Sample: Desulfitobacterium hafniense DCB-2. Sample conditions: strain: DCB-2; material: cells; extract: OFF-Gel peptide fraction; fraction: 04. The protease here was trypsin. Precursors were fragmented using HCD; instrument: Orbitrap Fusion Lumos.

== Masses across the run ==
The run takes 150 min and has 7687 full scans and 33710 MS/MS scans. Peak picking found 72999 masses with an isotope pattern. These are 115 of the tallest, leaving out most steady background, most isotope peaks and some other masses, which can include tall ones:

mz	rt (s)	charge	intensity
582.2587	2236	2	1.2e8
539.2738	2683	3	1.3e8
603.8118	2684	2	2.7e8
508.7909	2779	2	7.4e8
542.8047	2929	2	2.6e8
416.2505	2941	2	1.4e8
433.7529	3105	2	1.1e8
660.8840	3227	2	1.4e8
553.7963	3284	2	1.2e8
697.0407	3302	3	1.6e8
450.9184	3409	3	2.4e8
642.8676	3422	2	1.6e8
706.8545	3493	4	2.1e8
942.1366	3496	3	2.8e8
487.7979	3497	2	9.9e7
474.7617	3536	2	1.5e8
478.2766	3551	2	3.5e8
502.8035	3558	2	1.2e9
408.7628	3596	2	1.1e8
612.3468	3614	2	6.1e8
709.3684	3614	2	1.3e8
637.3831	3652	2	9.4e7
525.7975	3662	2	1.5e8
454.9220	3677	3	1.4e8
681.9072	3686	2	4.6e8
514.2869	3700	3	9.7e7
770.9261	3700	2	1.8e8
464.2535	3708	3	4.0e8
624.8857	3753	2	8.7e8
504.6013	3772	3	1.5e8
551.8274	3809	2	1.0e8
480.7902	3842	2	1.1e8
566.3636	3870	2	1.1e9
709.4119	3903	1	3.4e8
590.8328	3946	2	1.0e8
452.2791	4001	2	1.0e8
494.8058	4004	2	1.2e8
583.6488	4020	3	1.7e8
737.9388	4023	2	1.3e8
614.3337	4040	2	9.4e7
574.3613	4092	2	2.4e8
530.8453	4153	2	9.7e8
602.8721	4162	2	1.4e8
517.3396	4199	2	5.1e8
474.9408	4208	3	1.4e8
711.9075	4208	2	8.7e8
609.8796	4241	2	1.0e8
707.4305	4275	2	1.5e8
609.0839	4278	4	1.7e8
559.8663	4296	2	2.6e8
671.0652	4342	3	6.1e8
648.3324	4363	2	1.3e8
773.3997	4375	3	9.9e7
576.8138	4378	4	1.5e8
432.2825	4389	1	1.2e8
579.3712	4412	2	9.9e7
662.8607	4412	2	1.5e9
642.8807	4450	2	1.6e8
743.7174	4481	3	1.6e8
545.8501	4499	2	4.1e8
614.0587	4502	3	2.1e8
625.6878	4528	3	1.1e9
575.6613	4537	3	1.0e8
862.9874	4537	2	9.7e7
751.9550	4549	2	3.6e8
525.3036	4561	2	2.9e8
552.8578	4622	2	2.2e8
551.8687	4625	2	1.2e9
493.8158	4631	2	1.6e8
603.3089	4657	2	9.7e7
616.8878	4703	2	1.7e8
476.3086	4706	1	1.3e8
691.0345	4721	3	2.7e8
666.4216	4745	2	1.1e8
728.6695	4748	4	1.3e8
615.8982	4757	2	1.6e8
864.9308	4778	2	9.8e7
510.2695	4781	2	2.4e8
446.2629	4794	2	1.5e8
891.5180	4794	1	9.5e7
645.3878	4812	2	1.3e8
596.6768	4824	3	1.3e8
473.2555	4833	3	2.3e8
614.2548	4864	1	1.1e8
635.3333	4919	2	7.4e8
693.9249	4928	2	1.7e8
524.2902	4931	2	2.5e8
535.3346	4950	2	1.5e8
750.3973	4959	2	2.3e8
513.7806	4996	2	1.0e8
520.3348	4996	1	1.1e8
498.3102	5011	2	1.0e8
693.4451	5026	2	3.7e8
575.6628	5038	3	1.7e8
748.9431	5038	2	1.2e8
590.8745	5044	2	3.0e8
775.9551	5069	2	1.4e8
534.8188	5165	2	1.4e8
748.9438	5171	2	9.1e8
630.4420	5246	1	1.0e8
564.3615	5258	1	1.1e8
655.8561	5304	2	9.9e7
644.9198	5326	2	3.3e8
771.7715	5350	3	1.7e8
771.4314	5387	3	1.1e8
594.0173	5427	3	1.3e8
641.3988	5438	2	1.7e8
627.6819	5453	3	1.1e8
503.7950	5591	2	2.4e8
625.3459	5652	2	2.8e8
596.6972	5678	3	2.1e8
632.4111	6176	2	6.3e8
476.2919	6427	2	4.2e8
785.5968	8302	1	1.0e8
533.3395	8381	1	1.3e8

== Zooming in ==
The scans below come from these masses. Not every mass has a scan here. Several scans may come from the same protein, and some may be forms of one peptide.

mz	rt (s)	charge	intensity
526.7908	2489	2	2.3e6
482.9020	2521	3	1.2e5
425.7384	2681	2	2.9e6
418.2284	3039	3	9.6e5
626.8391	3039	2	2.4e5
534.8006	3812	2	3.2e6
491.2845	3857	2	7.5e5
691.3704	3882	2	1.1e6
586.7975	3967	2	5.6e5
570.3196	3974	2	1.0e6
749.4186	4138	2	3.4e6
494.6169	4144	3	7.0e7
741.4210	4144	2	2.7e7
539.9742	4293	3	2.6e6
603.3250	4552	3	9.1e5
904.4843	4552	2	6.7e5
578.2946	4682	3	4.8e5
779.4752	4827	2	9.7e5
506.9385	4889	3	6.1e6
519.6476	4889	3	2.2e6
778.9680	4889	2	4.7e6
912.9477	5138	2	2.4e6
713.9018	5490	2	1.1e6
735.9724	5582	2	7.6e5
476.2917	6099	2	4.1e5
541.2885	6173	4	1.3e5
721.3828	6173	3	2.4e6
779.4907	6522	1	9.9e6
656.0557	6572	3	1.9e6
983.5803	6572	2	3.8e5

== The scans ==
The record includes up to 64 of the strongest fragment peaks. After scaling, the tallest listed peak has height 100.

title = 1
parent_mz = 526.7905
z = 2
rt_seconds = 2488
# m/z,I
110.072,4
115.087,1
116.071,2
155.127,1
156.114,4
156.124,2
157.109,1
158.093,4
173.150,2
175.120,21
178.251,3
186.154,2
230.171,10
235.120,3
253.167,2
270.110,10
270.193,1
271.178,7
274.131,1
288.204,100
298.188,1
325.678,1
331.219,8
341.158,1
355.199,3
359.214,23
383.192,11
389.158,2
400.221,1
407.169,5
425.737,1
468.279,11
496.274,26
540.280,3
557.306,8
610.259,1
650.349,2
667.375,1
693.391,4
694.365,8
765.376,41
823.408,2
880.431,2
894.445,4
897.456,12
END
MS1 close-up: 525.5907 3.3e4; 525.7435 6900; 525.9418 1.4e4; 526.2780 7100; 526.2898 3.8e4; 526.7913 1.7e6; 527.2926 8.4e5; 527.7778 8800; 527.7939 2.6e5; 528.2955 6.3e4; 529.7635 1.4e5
Proposed peptide: [+229.1629]-EHPGDIR - high
Source protein: Arylsulfotransferase (Dhaf_3734, B8FRJ0)
What each peak is: imm. H at 110.072 | y1-H2O at 157.109 | y1-NH3 at 158.093 | y1 at 175.120 | tag ion at 230.171 | int. HP at 235.120 | int. PGD at 270.110 | y2-H2O at 270.193 | y2-NH3 at 271.178 | y2 at 288.204 | b4 2+ at 325.678 | a1 at 331.219 | b1 at 359.214 | b5 2+ at 383.192 | int. HPGD at 407.169 | a2 at 468.279 | b2 at 496.274 | y5-NH3 at 540.280 | y5 at 557.306 | b4 at 650.349 | y6 at 694.365 | b5 at 765.376

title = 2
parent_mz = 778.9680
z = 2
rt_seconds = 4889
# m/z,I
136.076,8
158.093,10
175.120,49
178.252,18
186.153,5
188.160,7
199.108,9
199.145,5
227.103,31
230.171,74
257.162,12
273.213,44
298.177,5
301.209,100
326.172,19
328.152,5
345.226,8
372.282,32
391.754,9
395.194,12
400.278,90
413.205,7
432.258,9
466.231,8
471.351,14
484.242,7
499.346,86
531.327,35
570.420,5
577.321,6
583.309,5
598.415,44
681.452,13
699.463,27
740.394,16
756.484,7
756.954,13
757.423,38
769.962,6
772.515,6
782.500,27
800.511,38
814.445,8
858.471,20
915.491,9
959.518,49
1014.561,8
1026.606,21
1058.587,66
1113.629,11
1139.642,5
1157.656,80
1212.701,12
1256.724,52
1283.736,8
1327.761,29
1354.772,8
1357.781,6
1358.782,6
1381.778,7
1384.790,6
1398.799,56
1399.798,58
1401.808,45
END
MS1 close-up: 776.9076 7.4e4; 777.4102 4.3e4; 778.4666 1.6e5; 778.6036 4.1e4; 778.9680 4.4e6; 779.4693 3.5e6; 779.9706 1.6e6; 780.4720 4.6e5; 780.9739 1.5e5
Proposed peptide: [+229.1629]-AVVVTTPEVSAVR - high
Source protein: Septum site-determining protein MinD (Dhaf_4346, B8FUT1)
What each peak is: y1-NH3 at 158.093 | y1 at 175.120 | int. TP at 199.108 | int. VV at 199.145 | int. PE at 227.103 | tag ion at 230.171 | y2-NH3 at 257.162 | a1 at 273.213 | b1 at 301.209 | int. PEV at 326.172 | int. TPE at 328.152 | y3 at 345.226 | a2 at 372.282 | b2 at 400.278 | int. PEVS at 413.205 | y4 at 432.258 | a3 at 471.351 | int. PEVSA at 484.242 | b3 at 499.346 | y5 at 531.327 | a4 at 570.420 | int. PEVSAV at 583.309 | b4 at 598.415 | b5-H2O at 681.452 | b5 at 699.463 | y7-NH3 at 740.394 | y7 at 757.423 | p-H2O 2+ at 769.962 | a6 at 772.515 | b6-H2O at 782.500 | b6 at 800.511 | y8 at 858.471 | y9 at 959.518 | b8 at 1026.606 | y10 at 1058.587 | y11-H2O at 1139.642 | y11 at 1157.656 | b10 at 1212.701 | y12 at 1256.724 | b11 at 1283.736

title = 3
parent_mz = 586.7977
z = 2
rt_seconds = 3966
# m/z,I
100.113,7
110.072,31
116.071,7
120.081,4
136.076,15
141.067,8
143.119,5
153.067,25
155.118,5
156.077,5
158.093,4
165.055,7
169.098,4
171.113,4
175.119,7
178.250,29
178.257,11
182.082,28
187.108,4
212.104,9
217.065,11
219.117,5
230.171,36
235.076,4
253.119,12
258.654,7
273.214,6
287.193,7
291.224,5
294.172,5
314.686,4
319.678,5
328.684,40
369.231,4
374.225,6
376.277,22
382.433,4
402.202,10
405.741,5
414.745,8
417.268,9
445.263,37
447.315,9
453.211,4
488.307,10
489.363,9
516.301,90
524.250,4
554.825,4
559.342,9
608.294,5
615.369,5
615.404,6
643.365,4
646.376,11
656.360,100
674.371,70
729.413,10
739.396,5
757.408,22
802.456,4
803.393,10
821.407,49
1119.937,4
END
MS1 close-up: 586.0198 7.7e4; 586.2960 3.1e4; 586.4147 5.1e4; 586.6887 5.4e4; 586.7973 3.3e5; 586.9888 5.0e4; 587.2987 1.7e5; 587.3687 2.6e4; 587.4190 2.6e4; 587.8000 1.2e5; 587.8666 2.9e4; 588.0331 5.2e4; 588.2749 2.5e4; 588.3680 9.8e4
Proposed peptide: [+229.1629]-GSAAASM[+15.9949]VAY - high
Source protein: DNA polymerase III subunit alpha (Dhaf_2410, B8FTK4)
What each peak is: imm. Y at 136.076 | int. VA-CO at 143.119 | int. VA at 171.113 | y1 at 182.082 | int. SM[+15.9949]-H2O at 217.065 | tag ion at 230.171 | int. SM[+15.9949] at 235.076 | y2 at 253.119 | b1 at 287.193 | b2 at 374.225 | a3 at 417.268 | b3 at 445.263 | a4 at 488.307 | b4 at 516.301 | a6 at 646.376 | b6-H2O at 656.360 | b6 at 674.371 | b7-CH4SO at 757.408 | b7-H2O at 803.393 | b7 at 821.407

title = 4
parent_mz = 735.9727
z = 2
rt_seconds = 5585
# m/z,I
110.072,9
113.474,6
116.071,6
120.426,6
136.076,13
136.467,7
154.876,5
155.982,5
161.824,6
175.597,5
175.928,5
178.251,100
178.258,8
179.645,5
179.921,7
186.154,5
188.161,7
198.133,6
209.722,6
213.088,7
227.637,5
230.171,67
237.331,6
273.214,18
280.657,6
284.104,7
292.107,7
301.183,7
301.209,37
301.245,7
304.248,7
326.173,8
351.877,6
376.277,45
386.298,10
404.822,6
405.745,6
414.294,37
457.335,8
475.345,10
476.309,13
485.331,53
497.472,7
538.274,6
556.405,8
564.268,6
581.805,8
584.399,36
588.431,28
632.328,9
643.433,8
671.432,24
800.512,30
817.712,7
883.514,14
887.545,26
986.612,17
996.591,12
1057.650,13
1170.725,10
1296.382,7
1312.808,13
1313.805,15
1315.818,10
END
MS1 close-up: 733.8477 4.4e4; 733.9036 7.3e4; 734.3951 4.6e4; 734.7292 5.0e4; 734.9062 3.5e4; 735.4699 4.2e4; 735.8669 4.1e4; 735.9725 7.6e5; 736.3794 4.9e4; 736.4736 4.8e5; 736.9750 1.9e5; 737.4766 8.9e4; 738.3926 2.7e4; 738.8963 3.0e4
Proposed peptide: [+229.1629]-ALAVSPDLVK[+229.1629] - high
Source protein: DNA polymerase III subunit alpha (Dhaf_2410, B8FTK4)
What each peak is: int. PD at 213.088 | tag ion at 230.171 | a1 at 273.214 | b1 at 301.209 | int. PDL at 326.173 | y1 at 376.277 | a2 at 386.298 | b2 at 414.294 | a3 at 457.335 | y2 at 475.345 | b3 at 485.331 | a4 at 556.405 | b4 at 584.399 | y3 at 588.431 | a5 at 643.433 | b5 at 671.432 | y5 at 800.512 | b7 at 883.514 | y6 at 887.545 | y7 at 986.612 | b8 at 996.591 | y8 at 1057.650 | y9 at 1170.725

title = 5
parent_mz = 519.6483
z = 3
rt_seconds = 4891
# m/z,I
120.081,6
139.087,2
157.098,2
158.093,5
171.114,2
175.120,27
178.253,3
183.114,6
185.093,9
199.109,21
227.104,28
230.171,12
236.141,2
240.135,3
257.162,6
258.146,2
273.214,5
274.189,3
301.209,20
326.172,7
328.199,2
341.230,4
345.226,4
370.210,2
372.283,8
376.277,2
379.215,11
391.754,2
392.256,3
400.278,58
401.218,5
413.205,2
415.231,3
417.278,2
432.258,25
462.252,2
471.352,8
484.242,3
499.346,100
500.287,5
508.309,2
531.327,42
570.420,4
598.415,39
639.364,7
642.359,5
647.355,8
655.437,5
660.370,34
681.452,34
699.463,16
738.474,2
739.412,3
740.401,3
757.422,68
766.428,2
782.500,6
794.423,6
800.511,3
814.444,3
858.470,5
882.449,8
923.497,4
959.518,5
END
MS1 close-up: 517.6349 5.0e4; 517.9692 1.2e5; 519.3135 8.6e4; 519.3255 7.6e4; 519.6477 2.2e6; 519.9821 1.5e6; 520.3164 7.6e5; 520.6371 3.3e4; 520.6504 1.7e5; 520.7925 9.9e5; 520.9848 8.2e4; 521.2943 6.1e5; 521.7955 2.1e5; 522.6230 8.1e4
The same neutral mass as scan 2, in a different charge state and at about the same time. The peaks in common include scan 2's b6, y1, y3, y4, y5, y7, y8 and y9.
Proposed peptide: [+229.1629]-AVVVTTPEVSAVR - high
Source protein: Septum site-determining protein MinD (Dhaf_4346, B8FUT1)
What each peak is: y1-NH3 at 158.093 | int. AV at 171.114 | y1 at 175.120 | int. TP at 199.109 | int. PE at 227.104 | tag ion at 230.171 | int. VSA-H2O at 240.135 | y2-NH3 at 257.162 | int. VSA at 258.146 | a1 at 273.214 | y2 at 274.189 | b1 at 301.209 | int. PEV at 326.172 | y3-NH3 at 328.199 | y3 at 345.226 | y7-H2O 2+ at 370.210 | a2 at 372.283 | y7 2+ at 379.215 | b2 at 400.278 | int. PEVS at 413.205 | y4-NH3 at 415.231 | y4 at 432.258 | a3 at 471.352 | int. PEVSA at 484.242 | b3 at 499.346 | y5 at 531.327 | a4 at 570.420 | b4 at 598.415 | y6-H2O at 642.359 | y6 at 660.370 | b5-H2O at 681.452 | b5 at 699.463 | y7-H2O at 739.412 | y7-NH3 at 740.401 | y7 at 757.422 | b6-H2O at 782.500 | b6 at 800.511 | y8 at 858.470 | y9 at 959.518

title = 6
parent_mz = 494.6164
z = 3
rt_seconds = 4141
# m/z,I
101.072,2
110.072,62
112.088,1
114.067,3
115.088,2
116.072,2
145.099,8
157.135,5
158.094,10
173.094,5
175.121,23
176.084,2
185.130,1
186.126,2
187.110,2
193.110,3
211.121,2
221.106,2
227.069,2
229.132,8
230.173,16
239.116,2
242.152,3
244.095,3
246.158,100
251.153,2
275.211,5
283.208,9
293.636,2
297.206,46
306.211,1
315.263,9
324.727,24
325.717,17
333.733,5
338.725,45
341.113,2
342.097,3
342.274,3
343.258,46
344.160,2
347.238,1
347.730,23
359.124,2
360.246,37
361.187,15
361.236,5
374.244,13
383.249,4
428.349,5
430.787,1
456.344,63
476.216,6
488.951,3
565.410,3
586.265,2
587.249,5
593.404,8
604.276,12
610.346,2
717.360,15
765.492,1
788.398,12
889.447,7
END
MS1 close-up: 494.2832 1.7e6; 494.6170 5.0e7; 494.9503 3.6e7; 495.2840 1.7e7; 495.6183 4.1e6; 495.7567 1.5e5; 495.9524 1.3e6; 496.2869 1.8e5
Proposed peptide: [+229.1629]-IIHTALQDDAR - high
Source protein: RNA-binding protein KhpB (khpB, B8G0L4)
What each peak is: imm. Q at 101.072 | imm. H at 110.072 | imm. R-NH3 at 112.088 | int. TA-CO at 145.099 | int. AL-CO at 157.135 | y1-NH3 at 158.094 | int. TA at 173.094 | y1 at 175.121 | int. AL at 185.130 | int. HT-CO at 211.121 | int. HT-H2O at 221.106 | y2-NH3 at 229.132 | tag ion at 230.173 | int. HT at 239.116 | int. LQ at 242.152 | int. QD at 244.095 | y2 at 246.158 | int. IH at 251.153 | y5-H2O 2+ at 293.636 | b3 2+ at 297.206 | a1 at 315.263 | b4-H2O 2+ at 338.725 | b1 at 343.258 | y3-NH3 at 344.160 | b4 2+ at 347.730 | int. QDD at 359.124 | y3 at 361.187 | b5-H2O 2+ at 374.244 | b5 2+ at 383.249 | a2 at 428.349 | b6-H2O 2+ at 430.787 | b2 at 456.344 | y4 at 476.216 | a3 at 565.410 | y5-H2O at 586.265 | y5-NH3 at 587.249 | b3 at 593.404 | y5 at 604.276 | y6 at 717.360 | b5 at 765.492 | y7 at 788.398 | y8 at 889.447

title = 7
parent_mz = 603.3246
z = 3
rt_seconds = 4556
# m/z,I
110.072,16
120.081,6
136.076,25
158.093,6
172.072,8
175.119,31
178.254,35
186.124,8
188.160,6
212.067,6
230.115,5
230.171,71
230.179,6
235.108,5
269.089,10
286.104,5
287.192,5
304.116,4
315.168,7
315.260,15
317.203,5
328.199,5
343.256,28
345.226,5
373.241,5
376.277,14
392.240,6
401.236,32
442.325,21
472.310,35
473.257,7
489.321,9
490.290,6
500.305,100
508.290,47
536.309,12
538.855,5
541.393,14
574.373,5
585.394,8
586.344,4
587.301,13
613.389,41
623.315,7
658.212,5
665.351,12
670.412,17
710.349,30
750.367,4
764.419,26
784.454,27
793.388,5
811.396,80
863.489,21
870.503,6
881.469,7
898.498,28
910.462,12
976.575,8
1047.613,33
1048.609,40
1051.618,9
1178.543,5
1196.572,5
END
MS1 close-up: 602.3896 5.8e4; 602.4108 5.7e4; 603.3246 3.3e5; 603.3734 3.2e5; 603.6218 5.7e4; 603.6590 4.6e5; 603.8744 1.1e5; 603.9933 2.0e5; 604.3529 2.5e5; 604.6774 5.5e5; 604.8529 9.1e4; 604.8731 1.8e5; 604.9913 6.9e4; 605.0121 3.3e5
Proposed peptide: [+229.1629]-GNVIGNNVTSDYAVR - high
Source protein: Extracellular solute-binding protein family 5 (Dhaf_1271, B8G1B3)
What each peak is: imm. Y at 136.076 | y1-NH3 at 158.093 | int. GN at 172.072 | y1 at 175.119 | tag ion at 230.171 | int. YA at 235.108 | int. TSD-H2O at 286.104 | b1 at 287.192 | int. TSD at 304.116 | int. NVT at 315.168 | y3-NH3 at 328.199 | y3 at 345.226 | a2 at 373.241 | b2 at 401.236 | a3 at 472.310 | b3 at 500.305 | y4 at 508.290 | a4 at 585.394 | b4 at 613.389 | y5 at 623.315 | b5 at 670.412 | y6 at 710.349 | b6 at 784.454 | y7-H2O at 793.388 | y7 at 811.396 | a7 at 870.503 | b7-NH3 at 881.469 | b7 at 898.498 | y8 at 910.462 | y11-NH3 at 1178.543

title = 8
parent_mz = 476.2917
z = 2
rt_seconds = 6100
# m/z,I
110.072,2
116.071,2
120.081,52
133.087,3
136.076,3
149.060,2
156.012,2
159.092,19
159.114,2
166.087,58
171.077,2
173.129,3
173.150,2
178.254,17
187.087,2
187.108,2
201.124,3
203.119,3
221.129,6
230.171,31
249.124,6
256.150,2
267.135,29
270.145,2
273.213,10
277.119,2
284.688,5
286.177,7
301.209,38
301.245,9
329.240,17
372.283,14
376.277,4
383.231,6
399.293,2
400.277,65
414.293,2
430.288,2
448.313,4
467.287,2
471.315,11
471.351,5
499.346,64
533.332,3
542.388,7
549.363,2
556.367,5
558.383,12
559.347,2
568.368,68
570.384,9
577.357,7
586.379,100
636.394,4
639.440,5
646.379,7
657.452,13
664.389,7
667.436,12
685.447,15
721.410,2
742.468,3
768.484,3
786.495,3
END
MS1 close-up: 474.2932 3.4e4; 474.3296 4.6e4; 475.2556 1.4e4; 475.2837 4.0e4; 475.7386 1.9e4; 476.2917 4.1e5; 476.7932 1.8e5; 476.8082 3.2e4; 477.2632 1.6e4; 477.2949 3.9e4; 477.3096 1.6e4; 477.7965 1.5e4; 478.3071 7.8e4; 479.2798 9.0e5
Proposed peptide: [+229.1629]-AVVSVTF - high
Source protein: Putative septation protein SpoVG (spoVG, B8FY54)
What each peak is: imm. F at 120.081 | int. VS-CO at 159.114 | y1 at 166.087 | int. VT-CO at 173.129 | int. VS at 187.108 | int. VT at 201.124 | tag ion at 230.171 | y2-H2O at 249.124 | y2 at 267.135 | a1 at 273.213 | int. VVS at 286.177 | b1 at 301.209 | a2 at 372.283 | b2 at 400.277 | p-H2O 2+ at 467.287 | a3 at 471.351 | b3 at 499.346 | a4 at 558.383 | b4-H2O at 568.368 | b4 at 586.379 | a5 at 657.452 | b5-H2O at 667.436 | b5 at 685.447 | b6-H2O at 768.484 | b6 at 786.495

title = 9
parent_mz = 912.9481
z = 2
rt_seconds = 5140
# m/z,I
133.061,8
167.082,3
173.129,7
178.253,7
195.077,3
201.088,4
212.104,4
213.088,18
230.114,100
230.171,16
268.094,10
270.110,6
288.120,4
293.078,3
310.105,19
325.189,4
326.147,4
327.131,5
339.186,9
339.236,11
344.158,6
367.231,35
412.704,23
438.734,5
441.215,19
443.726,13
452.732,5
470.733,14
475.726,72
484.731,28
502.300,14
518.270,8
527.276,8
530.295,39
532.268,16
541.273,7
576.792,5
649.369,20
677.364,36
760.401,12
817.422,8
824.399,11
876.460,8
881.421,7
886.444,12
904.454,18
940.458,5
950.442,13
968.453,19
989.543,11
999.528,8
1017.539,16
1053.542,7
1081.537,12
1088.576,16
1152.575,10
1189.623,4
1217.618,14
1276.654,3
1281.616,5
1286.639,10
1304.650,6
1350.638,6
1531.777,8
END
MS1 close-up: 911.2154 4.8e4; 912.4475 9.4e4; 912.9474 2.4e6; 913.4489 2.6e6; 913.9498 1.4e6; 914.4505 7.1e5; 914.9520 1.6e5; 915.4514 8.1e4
Proposed peptide: unknown

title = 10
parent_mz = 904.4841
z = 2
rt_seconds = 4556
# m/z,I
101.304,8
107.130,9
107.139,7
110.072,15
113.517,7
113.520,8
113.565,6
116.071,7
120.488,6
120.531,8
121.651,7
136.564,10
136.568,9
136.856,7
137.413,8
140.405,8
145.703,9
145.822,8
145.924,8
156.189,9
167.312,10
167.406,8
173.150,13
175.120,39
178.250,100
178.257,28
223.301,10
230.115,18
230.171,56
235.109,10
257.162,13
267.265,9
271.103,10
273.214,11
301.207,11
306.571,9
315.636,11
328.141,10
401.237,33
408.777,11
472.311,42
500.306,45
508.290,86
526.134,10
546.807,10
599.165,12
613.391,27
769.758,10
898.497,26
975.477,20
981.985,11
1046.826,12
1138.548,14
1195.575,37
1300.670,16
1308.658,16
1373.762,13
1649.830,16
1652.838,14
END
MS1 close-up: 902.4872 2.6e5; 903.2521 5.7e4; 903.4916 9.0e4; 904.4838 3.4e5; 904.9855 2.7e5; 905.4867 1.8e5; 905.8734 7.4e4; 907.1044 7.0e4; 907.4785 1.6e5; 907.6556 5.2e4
The same neutral mass as scan 7, in a different charge state and at about the same time. Shared peaks include scan 7's b2, b3, b4, b7, y1 and y4.
Proposed peptide: [+229.1629]-GNVIGNNVTSDYAVR - high
Source protein: Extracellular solute-binding protein family 5 (Dhaf_1271, B8G1B3)
What each peak is: y1 at 175.120 | tag ion at 230.171 | y2-NH3 at 257.162 | b2 at 401.237 | a3 at 472.311 | b3 at 500.306 | y4 at 508.290 | b4 at 613.391 | b7 at 898.497 | y10 at 1138.548 | y11 at 1195.575 | b11 at 1300.670 | y12 at 1308.658

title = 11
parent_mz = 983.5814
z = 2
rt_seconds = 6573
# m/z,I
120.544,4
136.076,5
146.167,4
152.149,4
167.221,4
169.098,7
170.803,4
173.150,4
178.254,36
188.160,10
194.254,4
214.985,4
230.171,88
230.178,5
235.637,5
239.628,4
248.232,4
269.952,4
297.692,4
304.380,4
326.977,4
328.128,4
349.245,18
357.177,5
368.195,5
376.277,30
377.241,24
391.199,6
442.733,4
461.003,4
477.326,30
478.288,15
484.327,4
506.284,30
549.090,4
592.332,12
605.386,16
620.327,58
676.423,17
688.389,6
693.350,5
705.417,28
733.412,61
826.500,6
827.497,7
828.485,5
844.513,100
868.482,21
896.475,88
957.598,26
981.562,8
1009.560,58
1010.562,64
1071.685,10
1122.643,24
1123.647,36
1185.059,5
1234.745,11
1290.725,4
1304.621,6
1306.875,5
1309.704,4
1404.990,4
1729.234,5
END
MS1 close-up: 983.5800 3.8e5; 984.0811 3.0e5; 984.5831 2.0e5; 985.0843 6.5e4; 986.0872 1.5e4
Proposed peptide: [+229.1629]-FENLYLLPAAQTK[+229.1629] - high
Source protein: Septum site-determining protein MinD (Dhaf_4346, B8FUT1)
What each peak is: imm. Y at 136.076 | int. PA at 169.098 | tag ion at 230.171 | a1 at 349.245 | int. ENL at 357.177 | int. PAAQ at 368.195 | y1 at 376.277 | b1 at 377.241 | int. NLY at 391.199 | y2 at 477.326 | a2 at 478.288 | b2 at 506.284 | a3 at 592.332 | y3 at 605.386 | b3 at 620.327 | y4 at 676.423 | a4 at 705.417 | b4 at 733.412 | y6-H2O at 826.500 | y6 at 844.513 | a5 at 868.482 | b5 at 896.475 | y7 at 957.598 | a6 at 981.562 | b6 at 1009.560 | b6 isotope at 1010.562 | b7 at 1122.643 | b9 at 1290.725

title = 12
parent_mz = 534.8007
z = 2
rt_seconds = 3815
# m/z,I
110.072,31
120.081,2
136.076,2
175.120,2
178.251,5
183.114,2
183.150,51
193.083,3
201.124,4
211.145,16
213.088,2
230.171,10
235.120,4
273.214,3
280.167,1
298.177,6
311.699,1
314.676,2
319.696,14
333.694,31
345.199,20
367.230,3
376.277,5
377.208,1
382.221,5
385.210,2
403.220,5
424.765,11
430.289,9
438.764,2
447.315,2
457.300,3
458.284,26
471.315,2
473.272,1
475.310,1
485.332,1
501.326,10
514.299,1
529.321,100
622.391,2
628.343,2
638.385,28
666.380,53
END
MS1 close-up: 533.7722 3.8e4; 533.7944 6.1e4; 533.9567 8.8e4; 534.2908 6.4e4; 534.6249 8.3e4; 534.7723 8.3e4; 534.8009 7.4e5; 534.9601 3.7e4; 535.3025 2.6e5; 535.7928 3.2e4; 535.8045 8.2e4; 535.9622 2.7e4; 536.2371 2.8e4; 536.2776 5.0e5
Proposed peptide: [+229.1629]-DIAHPISS - fairly high
Source protein: Putative septation protein SpoVG (spoVG, B8FY54)
What each peak is: imm. H at 110.072 | int. IS-H2O at 183.114 | int. PI-CO at 183.150 | y2 at 193.083 | int. IS at 201.124 | int. PI at 211.145 | tag ion at 230.171 | int. HP at 235.120 | int. PIS-H2O at 280.167 | int. PIS at 298.177 | b4 2+ at 333.694 | b1 at 345.199 | b5 2+ at 382.221 | y4-H2O at 385.210 | y4 at 403.220 | a2 at 430.289 | b6 2+ at 438.764 | b2 at 458.284 | b7-H2O 2+ at 473.272 | a3 at 501.326 | b3 at 529.321 | a4 at 638.385 | b4 at 666.380

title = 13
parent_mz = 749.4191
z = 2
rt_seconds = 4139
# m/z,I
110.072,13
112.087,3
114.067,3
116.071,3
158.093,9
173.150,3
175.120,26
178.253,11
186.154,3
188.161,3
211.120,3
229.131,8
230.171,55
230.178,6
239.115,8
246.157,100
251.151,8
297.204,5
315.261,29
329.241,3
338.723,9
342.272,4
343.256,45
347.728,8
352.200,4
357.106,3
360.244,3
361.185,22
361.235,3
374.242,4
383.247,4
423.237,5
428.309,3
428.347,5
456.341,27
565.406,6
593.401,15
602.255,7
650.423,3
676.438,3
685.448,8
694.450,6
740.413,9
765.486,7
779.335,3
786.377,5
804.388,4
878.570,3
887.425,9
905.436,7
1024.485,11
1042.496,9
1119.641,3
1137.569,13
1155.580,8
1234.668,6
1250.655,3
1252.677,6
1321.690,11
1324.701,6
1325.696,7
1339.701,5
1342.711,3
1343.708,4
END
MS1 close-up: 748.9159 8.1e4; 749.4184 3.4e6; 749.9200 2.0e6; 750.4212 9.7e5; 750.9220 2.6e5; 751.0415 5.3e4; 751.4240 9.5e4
Proposed peptide: none found

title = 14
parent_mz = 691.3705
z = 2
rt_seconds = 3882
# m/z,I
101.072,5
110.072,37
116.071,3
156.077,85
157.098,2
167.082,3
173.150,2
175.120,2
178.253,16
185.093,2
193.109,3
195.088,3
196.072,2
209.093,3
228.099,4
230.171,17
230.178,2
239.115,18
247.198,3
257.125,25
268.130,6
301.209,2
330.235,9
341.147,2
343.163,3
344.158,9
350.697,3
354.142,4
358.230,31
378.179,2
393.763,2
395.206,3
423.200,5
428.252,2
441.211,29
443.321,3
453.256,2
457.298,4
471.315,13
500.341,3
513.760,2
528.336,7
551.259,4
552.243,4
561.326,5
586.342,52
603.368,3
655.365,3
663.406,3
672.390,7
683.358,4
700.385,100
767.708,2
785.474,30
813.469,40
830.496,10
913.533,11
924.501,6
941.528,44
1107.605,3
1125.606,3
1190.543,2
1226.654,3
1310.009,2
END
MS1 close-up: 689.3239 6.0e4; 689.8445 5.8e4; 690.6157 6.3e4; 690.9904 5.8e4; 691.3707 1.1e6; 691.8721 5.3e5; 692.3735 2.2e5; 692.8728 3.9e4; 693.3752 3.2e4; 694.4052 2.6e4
Proposed peptide: [+229.1629]-QLDNIQPSTH - high
Source protein: Anti-sigma F factor (spoIIAB, B8FPM7)
What each peak is: imm. Q at 101.072 | imm. H at 110.072 | y1 at 156.077 | int. PS-CO at 157.098 | int. PS-H2O at 167.082 | int. PS at 185.093 | tag ion at 230.171 | y2-H2O at 239.115 | y2 at 257.125 | a1 at 330.235 | int. LDN at 343.163 | y3 at 344.158 | b1 at 358.230 | y4-H2O at 423.200 | y4 at 441.211 | a2 at 443.321 | b2 at 471.315 | y5-H2O at 551.259 | y5-NH3 at 552.243 | b3 at 586.342 | a4 at 672.390 | b4-NH3 at 683.358 | b4 at 700.385 | a5 at 785.474 | b5 at 813.469 | a6 at 913.533 | b6-NH3 at 924.501 | b6 at 941.528 | b8-H2O at 1107.605 | b8 at 1125.606 | b9 at 1226.654

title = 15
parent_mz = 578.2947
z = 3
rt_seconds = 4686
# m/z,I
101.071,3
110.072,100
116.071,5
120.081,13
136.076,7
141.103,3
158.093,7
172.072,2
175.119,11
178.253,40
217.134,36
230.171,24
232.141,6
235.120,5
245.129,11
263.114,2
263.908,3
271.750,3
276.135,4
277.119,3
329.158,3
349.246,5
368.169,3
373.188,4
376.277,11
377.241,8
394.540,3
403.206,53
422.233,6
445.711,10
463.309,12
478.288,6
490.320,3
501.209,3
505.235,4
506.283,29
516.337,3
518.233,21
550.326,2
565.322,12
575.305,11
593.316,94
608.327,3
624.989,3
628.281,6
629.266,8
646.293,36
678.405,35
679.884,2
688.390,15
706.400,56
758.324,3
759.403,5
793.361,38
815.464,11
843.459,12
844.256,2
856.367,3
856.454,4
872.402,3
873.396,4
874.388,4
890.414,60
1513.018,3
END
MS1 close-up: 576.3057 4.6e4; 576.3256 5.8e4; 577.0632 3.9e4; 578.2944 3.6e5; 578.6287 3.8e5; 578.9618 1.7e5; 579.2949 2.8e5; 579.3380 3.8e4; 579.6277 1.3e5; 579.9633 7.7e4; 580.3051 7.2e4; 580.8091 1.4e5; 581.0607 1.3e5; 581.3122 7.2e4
Proposed peptide: [+229.1629]-FESIHPFQDGNGR - high
Source protein: Filamentation induced by cAMP protein Fic (Dhaf_1819, B8FQH3)
What each peak is: imm. Q at 101.071 | imm. H at 110.072 | imm. F at 120.081 | y1-NH3 at 158.093 | int. GN at 172.072 | y1 at 175.119 | int. PF-CO at 217.134 | tag ion at 230.171 | y2 at 232.141 | int. HP at 235.120 | int. PF at 245.129 | int. FQ at 276.135 | y3-NH3 at 329.158 | a1 at 349.246 | int. PFQ at 373.188 | b1 at 377.241 | y4 at 403.206 | b5 2+ at 422.233 | y8 2+ at 445.711 | a2 at 478.288 | y5-NH3 at 501.209 | y9-H2O 2+ at 505.235 | b2 at 506.283 | y5 at 518.233 | a3 at 565.322 | b3-H2O at 575.305 | b3 at 593.316 | b8 2+ at 608.327 | y6-H2O at 628.281 | y6-NH3 at 629.266 | y6 at 646.293 | a4 at 678.405 | b4-H2O at 688.390 | b4 at 706.400 | y7 at 793.361 | a5 at 815.464 | b5 at 843.459 | y8-H2O at 872.402 | y8-NH3 at 873.396 | y8 at 890.414

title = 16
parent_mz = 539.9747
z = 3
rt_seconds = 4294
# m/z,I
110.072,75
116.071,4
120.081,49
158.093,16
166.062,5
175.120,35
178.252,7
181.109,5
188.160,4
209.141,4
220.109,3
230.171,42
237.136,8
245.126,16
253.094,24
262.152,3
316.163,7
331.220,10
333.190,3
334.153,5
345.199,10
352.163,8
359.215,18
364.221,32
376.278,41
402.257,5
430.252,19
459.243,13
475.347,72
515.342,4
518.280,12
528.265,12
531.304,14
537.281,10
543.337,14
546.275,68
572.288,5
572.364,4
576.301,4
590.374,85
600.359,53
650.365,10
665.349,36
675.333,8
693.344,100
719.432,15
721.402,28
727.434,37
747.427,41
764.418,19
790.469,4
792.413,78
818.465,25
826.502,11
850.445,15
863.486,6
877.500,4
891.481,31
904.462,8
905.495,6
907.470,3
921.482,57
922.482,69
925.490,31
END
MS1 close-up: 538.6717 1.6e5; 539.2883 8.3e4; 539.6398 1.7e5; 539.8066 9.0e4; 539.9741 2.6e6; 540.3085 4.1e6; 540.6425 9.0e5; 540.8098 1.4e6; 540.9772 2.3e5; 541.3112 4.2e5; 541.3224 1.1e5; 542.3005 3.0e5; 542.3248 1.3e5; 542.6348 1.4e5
Proposed peptide: [+229.1629]-DNSFVVHDVK[+229.1629] - high
Source protein: Putative septation protein SpoVG (spoVG, B8FY54)
What each peak is: imm. H at 110.072 | imm. F at 120.081 | int. VH-CO at 209.141 | tag ion at 230.171 | int. VH at 237.136 | int. HD at 253.094 | b1 at 345.199 | int. VHD at 352.163 | y4 2+ at 364.221 | y1 at 376.278 | b2 at 459.243 | y2 at 475.347 | a3 at 518.280 | b3-H2O at 528.265 | b3 at 546.275 | b8 2+ at 572.288 | y3-H2O at 572.364 | y3 at 590.374 | a4 at 665.349 | b4-H2O at 675.333 | b4 at 693.344 | y4 at 727.434 | a5 at 764.418 | b5 at 792.413 | y5 at 826.502 | a6 at 863.486 | b6 at 891.481

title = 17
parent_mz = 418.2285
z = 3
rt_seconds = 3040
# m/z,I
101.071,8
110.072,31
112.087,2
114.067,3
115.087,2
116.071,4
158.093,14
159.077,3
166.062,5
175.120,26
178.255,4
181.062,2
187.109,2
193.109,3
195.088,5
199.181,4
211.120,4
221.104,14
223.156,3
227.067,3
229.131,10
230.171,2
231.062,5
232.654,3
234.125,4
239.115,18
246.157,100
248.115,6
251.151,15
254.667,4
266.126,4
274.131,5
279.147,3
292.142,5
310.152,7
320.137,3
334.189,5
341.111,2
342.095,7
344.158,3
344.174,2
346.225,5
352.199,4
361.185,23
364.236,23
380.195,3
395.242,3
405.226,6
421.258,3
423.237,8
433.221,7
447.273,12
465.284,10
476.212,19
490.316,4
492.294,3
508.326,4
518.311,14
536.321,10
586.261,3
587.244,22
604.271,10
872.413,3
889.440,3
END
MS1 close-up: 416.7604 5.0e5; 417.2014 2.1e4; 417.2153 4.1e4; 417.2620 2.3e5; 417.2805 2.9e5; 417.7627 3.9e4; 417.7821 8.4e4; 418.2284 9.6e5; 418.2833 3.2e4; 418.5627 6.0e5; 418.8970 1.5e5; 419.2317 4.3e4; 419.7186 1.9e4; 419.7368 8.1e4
Relative to scan 6, the neutral mass is about 229.16 Da lighter. The peaks in common include scan 6's y1, y2, y3, y4, y5 and y8. Moved by the same mass: scan 6's b3 to 364.236, b5 to 536.321.
Proposed peptide: IIHTALQDDAR - fairly high; else IHITALQDDAR - very low
Source protein: RNA-binding protein KhpB (khpB, B8G0L4)
What each peak is for the leading candidate: imm. Q at 101.071 | imm. H at 110.072 | imm. R-NH3 at 112.087 | y1-NH3 at 158.093 | y1 at 175.120 | a2 at 199.181 | int. HT-CO at 211.120 | int. HT-H2O at 221.104 | int. IH-CO at 223.156 | y2-NH3 at 229.131 | int. DD at 231.062 | int. HT at 239.115 | y2 at 246.157 | int. IH at 251.151 | int. HTA-H2O at 292.142 | int. HTA at 310.152 | int. IHT-H2O at 334.189 | y3-NH3 at 344.158 | b3-H2O at 346.225 | int. IHT at 352.199 | y3 at 361.185 | b3 at 364.236 | int. IHTA at 423.237 | b4-H2O at 447.273 | b4 at 465.284 | y4 at 476.212 | a5 at 508.326 | b5-H2O at 518.311 | b5 at 536.321 | y5-H2O at 586.261 | y5-NH3 at 587.244 | y5 at 604.271 | y8-NH3 at 872.413 | y8 at 889.440

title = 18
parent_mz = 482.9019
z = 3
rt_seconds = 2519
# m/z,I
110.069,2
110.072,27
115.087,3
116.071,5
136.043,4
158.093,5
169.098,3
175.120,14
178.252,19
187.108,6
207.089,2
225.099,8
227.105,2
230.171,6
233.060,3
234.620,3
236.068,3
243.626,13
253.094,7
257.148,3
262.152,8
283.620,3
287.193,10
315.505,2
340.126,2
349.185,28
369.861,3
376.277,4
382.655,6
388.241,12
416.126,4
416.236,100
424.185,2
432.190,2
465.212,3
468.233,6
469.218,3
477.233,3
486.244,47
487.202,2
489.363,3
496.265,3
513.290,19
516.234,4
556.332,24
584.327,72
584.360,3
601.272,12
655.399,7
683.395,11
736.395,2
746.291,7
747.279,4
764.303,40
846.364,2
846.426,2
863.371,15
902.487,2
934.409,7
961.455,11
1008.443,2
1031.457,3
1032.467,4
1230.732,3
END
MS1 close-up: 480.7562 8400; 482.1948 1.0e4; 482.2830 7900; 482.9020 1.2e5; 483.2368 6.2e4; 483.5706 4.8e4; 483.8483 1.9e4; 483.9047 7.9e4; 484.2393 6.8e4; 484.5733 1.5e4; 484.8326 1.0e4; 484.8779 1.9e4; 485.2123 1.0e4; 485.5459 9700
Proposed peptide: [+229.1629]-GEPAVM[+31.9898]DHSSR - fairly high
Source protein: Septum site-determining protein MinD (Dhaf_4346, B8FUT1)
What each peak is: imm. H at 110.072 | y1-NH3 at 158.093 | int. PA at 169.098 | y1 at 175.120 | int. HS-H2O at 207.089 | int. HS at 225.099 | int. EP at 227.105 | tag ion at 230.171 | y4-H2O 2+ at 234.620 | y4 2+ at 243.626 | int. DH at 253.094 | y2 at 262.152 | b1 at 287.193 | int. DHS at 340.126 | y3 at 349.185 | y6 2+ at 382.655 | a2 at 388.241 | int. M[+31.9898]DH at 416.126 | b2 at 416.236 | y7 2+ at 432.190 | y4-H2O at 468.233 | y4-NH3 at 469.218 | y4 at 486.244 | b3 at 513.290 | y9 2+ at 516.234 | a4 at 556.332 | b4 at 584.327 | y5 at 601.272 | a5 at 655.399 | b5 at 683.395 | y6-H2O at 746.291 | y6-NH3 at 747.279 | y6 at 764.303 | b6 at 846.426 | y7 at 863.371 | y8 at 934.409 | b7 at 961.455 | y9 at 1031.457

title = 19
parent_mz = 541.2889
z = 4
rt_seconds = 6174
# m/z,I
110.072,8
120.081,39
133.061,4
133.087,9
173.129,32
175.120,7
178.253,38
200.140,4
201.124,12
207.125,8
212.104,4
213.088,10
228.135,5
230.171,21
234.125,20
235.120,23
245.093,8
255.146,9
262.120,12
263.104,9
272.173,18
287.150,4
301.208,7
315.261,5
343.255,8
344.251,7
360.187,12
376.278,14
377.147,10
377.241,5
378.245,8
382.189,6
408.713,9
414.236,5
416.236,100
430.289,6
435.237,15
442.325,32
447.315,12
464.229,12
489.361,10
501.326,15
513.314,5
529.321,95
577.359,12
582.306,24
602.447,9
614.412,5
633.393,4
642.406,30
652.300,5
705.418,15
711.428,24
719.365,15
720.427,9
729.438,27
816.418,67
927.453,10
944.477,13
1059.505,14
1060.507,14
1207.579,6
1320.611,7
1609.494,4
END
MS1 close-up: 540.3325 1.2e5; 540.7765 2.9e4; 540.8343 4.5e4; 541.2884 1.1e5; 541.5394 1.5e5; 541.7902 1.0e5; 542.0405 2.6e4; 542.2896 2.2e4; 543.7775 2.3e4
Proposed peptide: [+229.1629]-ADLISINFDQPHFYPR - high
Source protein: 5-methylthioadenosine/S-adenosylhomocysteine deaminase (mtaD, B8FRL9)
What each peak is: imm. H at 110.072 | imm. F at 120.081 | int. IS-CO at 173.129 | y1 at 175.120 | int. IN-CO at 200.140 | int. IS at 201.124 | int. PH-CO at 207.125 | int. IN at 228.135 | tag ion at 230.171 | int. NF-CO at 234.125 | int. PH at 235.120 | y2-NH3 at 255.146 | int. NF at 262.120 | int. FD at 263.104 | y2 at 272.173 | b1 at 301.208 | y5 2+ at 360.187 | int. NFD at 377.147 | int. PHF at 382.189 | y6 2+ at 408.713 | b2 at 416.236 | y3 at 435.237 | y7-NH3 2+ at 464.229 | a3 at 501.326 | b3 at 529.321 | y4 at 582.306 | a4 at 614.412 | b4 at 642.406 | y10-NH3 2+ at 652.300 | b5-H2O at 711.428 | y5 at 719.365 | b5 at 729.438 | y6 at 816.418 | y7-NH3 at 927.453 | y7 at 944.477 | y8 at 1059.505 | y8 isotope at 1060.507 | y10 at 1320.611

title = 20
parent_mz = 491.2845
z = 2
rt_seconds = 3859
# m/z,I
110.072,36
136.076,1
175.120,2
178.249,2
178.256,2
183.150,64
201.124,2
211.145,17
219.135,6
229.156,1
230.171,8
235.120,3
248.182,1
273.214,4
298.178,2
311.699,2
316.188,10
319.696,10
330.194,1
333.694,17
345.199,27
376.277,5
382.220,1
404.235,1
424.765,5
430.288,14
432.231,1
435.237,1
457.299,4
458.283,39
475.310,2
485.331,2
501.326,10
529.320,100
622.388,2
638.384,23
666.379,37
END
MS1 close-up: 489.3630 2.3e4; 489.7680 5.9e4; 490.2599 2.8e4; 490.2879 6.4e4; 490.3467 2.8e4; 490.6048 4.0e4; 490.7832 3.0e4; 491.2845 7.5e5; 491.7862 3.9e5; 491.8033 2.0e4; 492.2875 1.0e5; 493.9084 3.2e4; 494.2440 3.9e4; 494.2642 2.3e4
Against scan 12, this peptide measures about 87.03 Da lighter. The peaks in common include that scan's b1, b2, b3, b4, b4 2+ and b5 2+. Moved by the same mass: scan 12's y4 to 316.188 (y3 here).
Proposed peptide: [+229.1629]-DIAHPIS - fairly high
Source protein: Putative septation protein SpoVG (spoVG, B8FY54)
What each peak is: imm. H at 110.072 | int. PI-CO at 183.150 | y2-H2O at 201.124 | int. PI at 211.145 | y2 at 219.135 | tag ion at 230.171 | int. HP at 235.120 | y3-H2O at 298.178 | y3 at 316.188 | b4 2+ at 333.694 | b1 at 345.199 | b5 2+ at 382.220 | a2 at 430.288 | y4-H2O at 435.237 | b2 at 458.283 | a3 at 501.326 | b3 at 529.320 | a4 at 638.384 | b4 at 666.379

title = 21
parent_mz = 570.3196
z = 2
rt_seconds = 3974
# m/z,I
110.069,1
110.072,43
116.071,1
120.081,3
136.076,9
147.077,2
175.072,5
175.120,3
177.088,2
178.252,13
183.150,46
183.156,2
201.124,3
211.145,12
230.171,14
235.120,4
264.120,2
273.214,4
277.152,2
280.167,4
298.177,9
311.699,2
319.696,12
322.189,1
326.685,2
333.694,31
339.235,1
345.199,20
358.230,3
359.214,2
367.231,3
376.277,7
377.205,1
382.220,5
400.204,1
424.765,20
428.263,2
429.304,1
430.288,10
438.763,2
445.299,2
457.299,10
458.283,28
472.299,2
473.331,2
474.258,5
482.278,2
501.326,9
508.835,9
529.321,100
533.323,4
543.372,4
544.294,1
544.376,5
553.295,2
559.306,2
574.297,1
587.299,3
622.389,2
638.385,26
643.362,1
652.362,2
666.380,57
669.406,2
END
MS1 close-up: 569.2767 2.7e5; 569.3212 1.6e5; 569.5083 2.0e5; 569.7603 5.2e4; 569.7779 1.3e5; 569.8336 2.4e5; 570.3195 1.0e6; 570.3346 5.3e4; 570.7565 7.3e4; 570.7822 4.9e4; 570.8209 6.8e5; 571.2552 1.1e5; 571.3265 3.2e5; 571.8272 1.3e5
Against scan 12, the neutral mass is about 71.04 Da heavier. Recurring here: scan 12's b1, b2, b3, b4, b4 2+, b5 2+ and b6 2+. Shifted by that mass: that scan's y2 to 264.120 (y3 here), y4 to 474.258 (y5 here).
Proposed peptide: [+229.1629]-DIAHPISSA - high
Source protein: Putative septation protein SpoVG (spoVG, B8FY54)
What each peak is: imm. H at 110.072 | int. SS-CO at 147.077 | int. SS at 175.072 | y2 at 177.088 | int. PI-CO at 183.150 | int. IS at 201.124 | int. PI at 211.145 | tag ion at 230.171 | int. HP at 235.120 | y3 at 264.120 | int. PIS-H2O at 280.167 | int. PIS at 298.177 | int. IAH at 322.189 | b4 2+ at 333.694 | b1 at 345.199 | y4 at 377.205 | b5 2+ at 382.220 | a2 at 430.288 | b6 2+ at 438.763 | b2 at 458.283 | y5 at 474.258 | b7 2+ at 482.278 | a3 at 501.326 | b3 at 529.321 | a4 at 638.385 | b4 at 666.380

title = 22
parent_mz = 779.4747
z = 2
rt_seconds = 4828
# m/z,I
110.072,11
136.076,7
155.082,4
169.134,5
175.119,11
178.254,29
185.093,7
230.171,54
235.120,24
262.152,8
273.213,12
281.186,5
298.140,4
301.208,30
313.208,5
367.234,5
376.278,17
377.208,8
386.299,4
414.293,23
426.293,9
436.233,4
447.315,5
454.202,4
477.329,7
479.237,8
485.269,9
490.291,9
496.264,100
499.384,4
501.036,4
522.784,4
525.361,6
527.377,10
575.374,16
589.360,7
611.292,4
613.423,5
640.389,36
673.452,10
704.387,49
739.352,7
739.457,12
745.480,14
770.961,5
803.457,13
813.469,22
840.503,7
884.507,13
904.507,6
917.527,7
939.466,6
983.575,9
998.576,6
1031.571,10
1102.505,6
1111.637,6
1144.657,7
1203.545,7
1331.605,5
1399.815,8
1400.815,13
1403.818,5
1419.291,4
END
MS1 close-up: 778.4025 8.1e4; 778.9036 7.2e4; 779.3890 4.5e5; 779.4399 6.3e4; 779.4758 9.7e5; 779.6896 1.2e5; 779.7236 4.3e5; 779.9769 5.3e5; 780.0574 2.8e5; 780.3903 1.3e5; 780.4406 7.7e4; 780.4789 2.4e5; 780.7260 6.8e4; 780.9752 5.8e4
Proposed peptide: [+229.1629]-ALLNGDAVQAK[+229.1629] - high
Source protein: Riboflavin biosynthesis protein (Dhaf_3672, B8FR02)
What each peak is: tag ion at 230.171 | a1 at 273.213 | b1 at 301.208 | y1 at 376.278 | a2 at 386.299 | b2 at 414.293 | y2 at 447.315 | a3 at 499.384 | b3 at 527.377 | y3 at 575.374 | y5 at 745.480 | p-NH3 2+ at 770.961 | b6 at 813.469 | b7 at 884.507 | y7 at 917.527 | b8 at 983.575 | y8 at 1031.571 | b9 at 1111.637 | y9 at 1144.657

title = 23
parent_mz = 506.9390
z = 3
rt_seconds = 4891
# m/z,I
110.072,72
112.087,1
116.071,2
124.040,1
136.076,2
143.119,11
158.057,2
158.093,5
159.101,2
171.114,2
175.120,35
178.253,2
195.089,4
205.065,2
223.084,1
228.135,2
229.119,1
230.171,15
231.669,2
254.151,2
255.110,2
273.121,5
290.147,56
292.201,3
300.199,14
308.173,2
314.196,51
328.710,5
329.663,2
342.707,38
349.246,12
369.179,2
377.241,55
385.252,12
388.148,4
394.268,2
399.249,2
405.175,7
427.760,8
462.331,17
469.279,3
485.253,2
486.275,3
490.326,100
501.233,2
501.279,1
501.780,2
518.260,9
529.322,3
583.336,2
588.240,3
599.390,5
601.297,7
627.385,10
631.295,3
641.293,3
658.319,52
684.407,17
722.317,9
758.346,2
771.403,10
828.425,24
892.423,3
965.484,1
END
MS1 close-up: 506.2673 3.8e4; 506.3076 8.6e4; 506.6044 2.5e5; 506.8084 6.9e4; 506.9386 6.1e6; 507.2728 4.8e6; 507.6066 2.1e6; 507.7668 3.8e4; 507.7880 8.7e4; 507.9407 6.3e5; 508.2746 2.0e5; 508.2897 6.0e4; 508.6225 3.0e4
Proposed peptide: [+229.1629]-FIHGIGM[+15.9949]LDDR - high
Source protein: CheW protein (Dhaf_1611, B8FPD4)
What each peak is: imm. H at 110.072 | imm. R-NH3 at 112.087 | int. GI-CO at 143.119 | y1-NH3 at 158.093 | int. GI at 171.114 | y1 at 175.120 | int. HG at 195.089 | int. GM[+15.9949] at 205.065 | int. GIG at 228.135 | int. LD at 229.119 | tag ion at 230.171 | y2-NH3 at 273.121 | y2 at 290.147 | int. IHG at 308.173 | b3 2+ at 314.196 | b4 2+ at 342.707 | a1 at 349.246 | b1 at 377.241 | y3-NH3 at 388.148 | b5 2+ at 399.249 | y3 at 405.175 | b6 2+ at 427.760 | a2 at 462.331 | b2 at 490.326 | y4-NH3 at 501.233 | b7 2+ at 501.279 | y4 at 518.260 | a3 at 599.390 | y5-CH4SO at 601.297 | b3 at 627.385 | y6-CH4SO at 658.319 | b4 at 684.407 | y6 at 722.317 | y7-CH4SO at 771.403 | y8-CH4SO at 828.425 | y8 at 892.423 | y9-CH4SO at 965.484

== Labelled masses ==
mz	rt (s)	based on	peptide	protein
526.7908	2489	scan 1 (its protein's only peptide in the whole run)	[+229.1629]-EHPGDIR	Arylsulfotransferase (B8FRJ0) (rests on one peptide)
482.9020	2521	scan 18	[+229.1629]-GEPAVM[+31.9898]DHSSR	Septum site-determining protein MinD (B8FUT1)
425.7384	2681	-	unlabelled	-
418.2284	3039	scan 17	IIHTALQDDAR	khpB
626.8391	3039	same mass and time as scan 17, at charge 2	IIHTALQDDAR	khpB
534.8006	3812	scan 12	[+229.1629]-DIAHPISS	spoVG
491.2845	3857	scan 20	[+229.1629]-DIAHPIS	spoVG
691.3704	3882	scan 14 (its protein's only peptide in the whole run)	[+229.1629]-QLDNIQPSTH	spoIIAB (rests on one peptide)
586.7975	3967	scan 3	[+229.1629]-GSAAASM[+15.9949]VAY	DNA polymerase III subunit alpha (B8FTK4)
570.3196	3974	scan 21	[+229.1629]-DIAHPISSA	spoVG
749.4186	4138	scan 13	unlabelled	-
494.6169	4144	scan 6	[+229.1629]-IIHTALQDDAR	khpB
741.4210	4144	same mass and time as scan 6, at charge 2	[+229.1629]-IIHTALQDDAR	khpB
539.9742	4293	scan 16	[+229.1629]-DNSFVVHDVK[+229.1629]	spoVG
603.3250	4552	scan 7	[+229.1629]-GNVIGNNVTSDYAVR	Extracellular solute-binding protein family 5 (B8G1B3)
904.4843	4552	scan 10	[+229.1629]-GNVIGNNVTSDYAVR	Extracellular solute-binding protein family 5 (B8G1B3)
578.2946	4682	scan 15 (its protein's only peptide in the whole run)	[+229.1629]-FESIHPFQDGNGR	Filamentation induced by cAMP protein Fic (B8FQH3) (rests on one peptide)
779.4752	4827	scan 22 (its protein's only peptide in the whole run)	[+229.1629]-ALLNGDAVQAK[+229.1629]	Riboflavin biosynthesis protein (B8FR02) (rests on one peptide)
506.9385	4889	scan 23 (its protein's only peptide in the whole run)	[+229.1629]-FIHGIGM[+15.9949]LDDR	CheW protein (B8FPD4) (rests on one peptide)
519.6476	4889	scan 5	[+229.1629]-AVVVTTPEVSAVR	Septum site-determining protein MinD (B8FUT1)
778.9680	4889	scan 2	[+229.1629]-AVVVTTPEVSAVR	Septum site-determining protein MinD (B8FUT1)
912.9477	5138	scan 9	unlabelled	-
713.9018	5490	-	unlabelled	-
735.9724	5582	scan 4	[+229.1629]-ALAVSPDLVK[+229.1629]	DNA polymerase III subunit alpha (B8FTK4)
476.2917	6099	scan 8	[+229.1629]-AVVSVTF	spoVG
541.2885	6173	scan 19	[+229.1629]-ADLISINFDQPHFYPR	mtaD
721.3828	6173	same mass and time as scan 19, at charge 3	[+229.1629]-ADLISINFDQPHFYPR	mtaD
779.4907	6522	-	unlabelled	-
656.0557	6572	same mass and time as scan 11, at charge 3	[+229.1629]-FENLYLLPAAQTK[+229.1629]	Septum site-determining protein MinD (B8FUT1)
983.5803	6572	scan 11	[+229.1629]-FENLYLLPAAQTK[+229.1629]	Septum site-determining protein MinD (B8FUT1)

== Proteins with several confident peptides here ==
- Scans 2, 5, 11 and 18: 3 peptides of Septum site-determining protein MinD (Dhaf_4346, B8FUT1). These scans cover residues 80-92, 138-150 and 215-225 of its 264 residues.
- Scans 3 and 4: 2 peptides of DNA polymerase III subunit alpha (Dhaf_2410, B8FTK4). These scans cover residues 358-367 and 469-478 of its 1190 residues.
- Scans 8, 12, 16, 20 and 21: 5 peptides of Putative septation protein SpoVG (spoVG, B8FY54). These scans cover residues 19-35 and 59-67 of its 84 residues.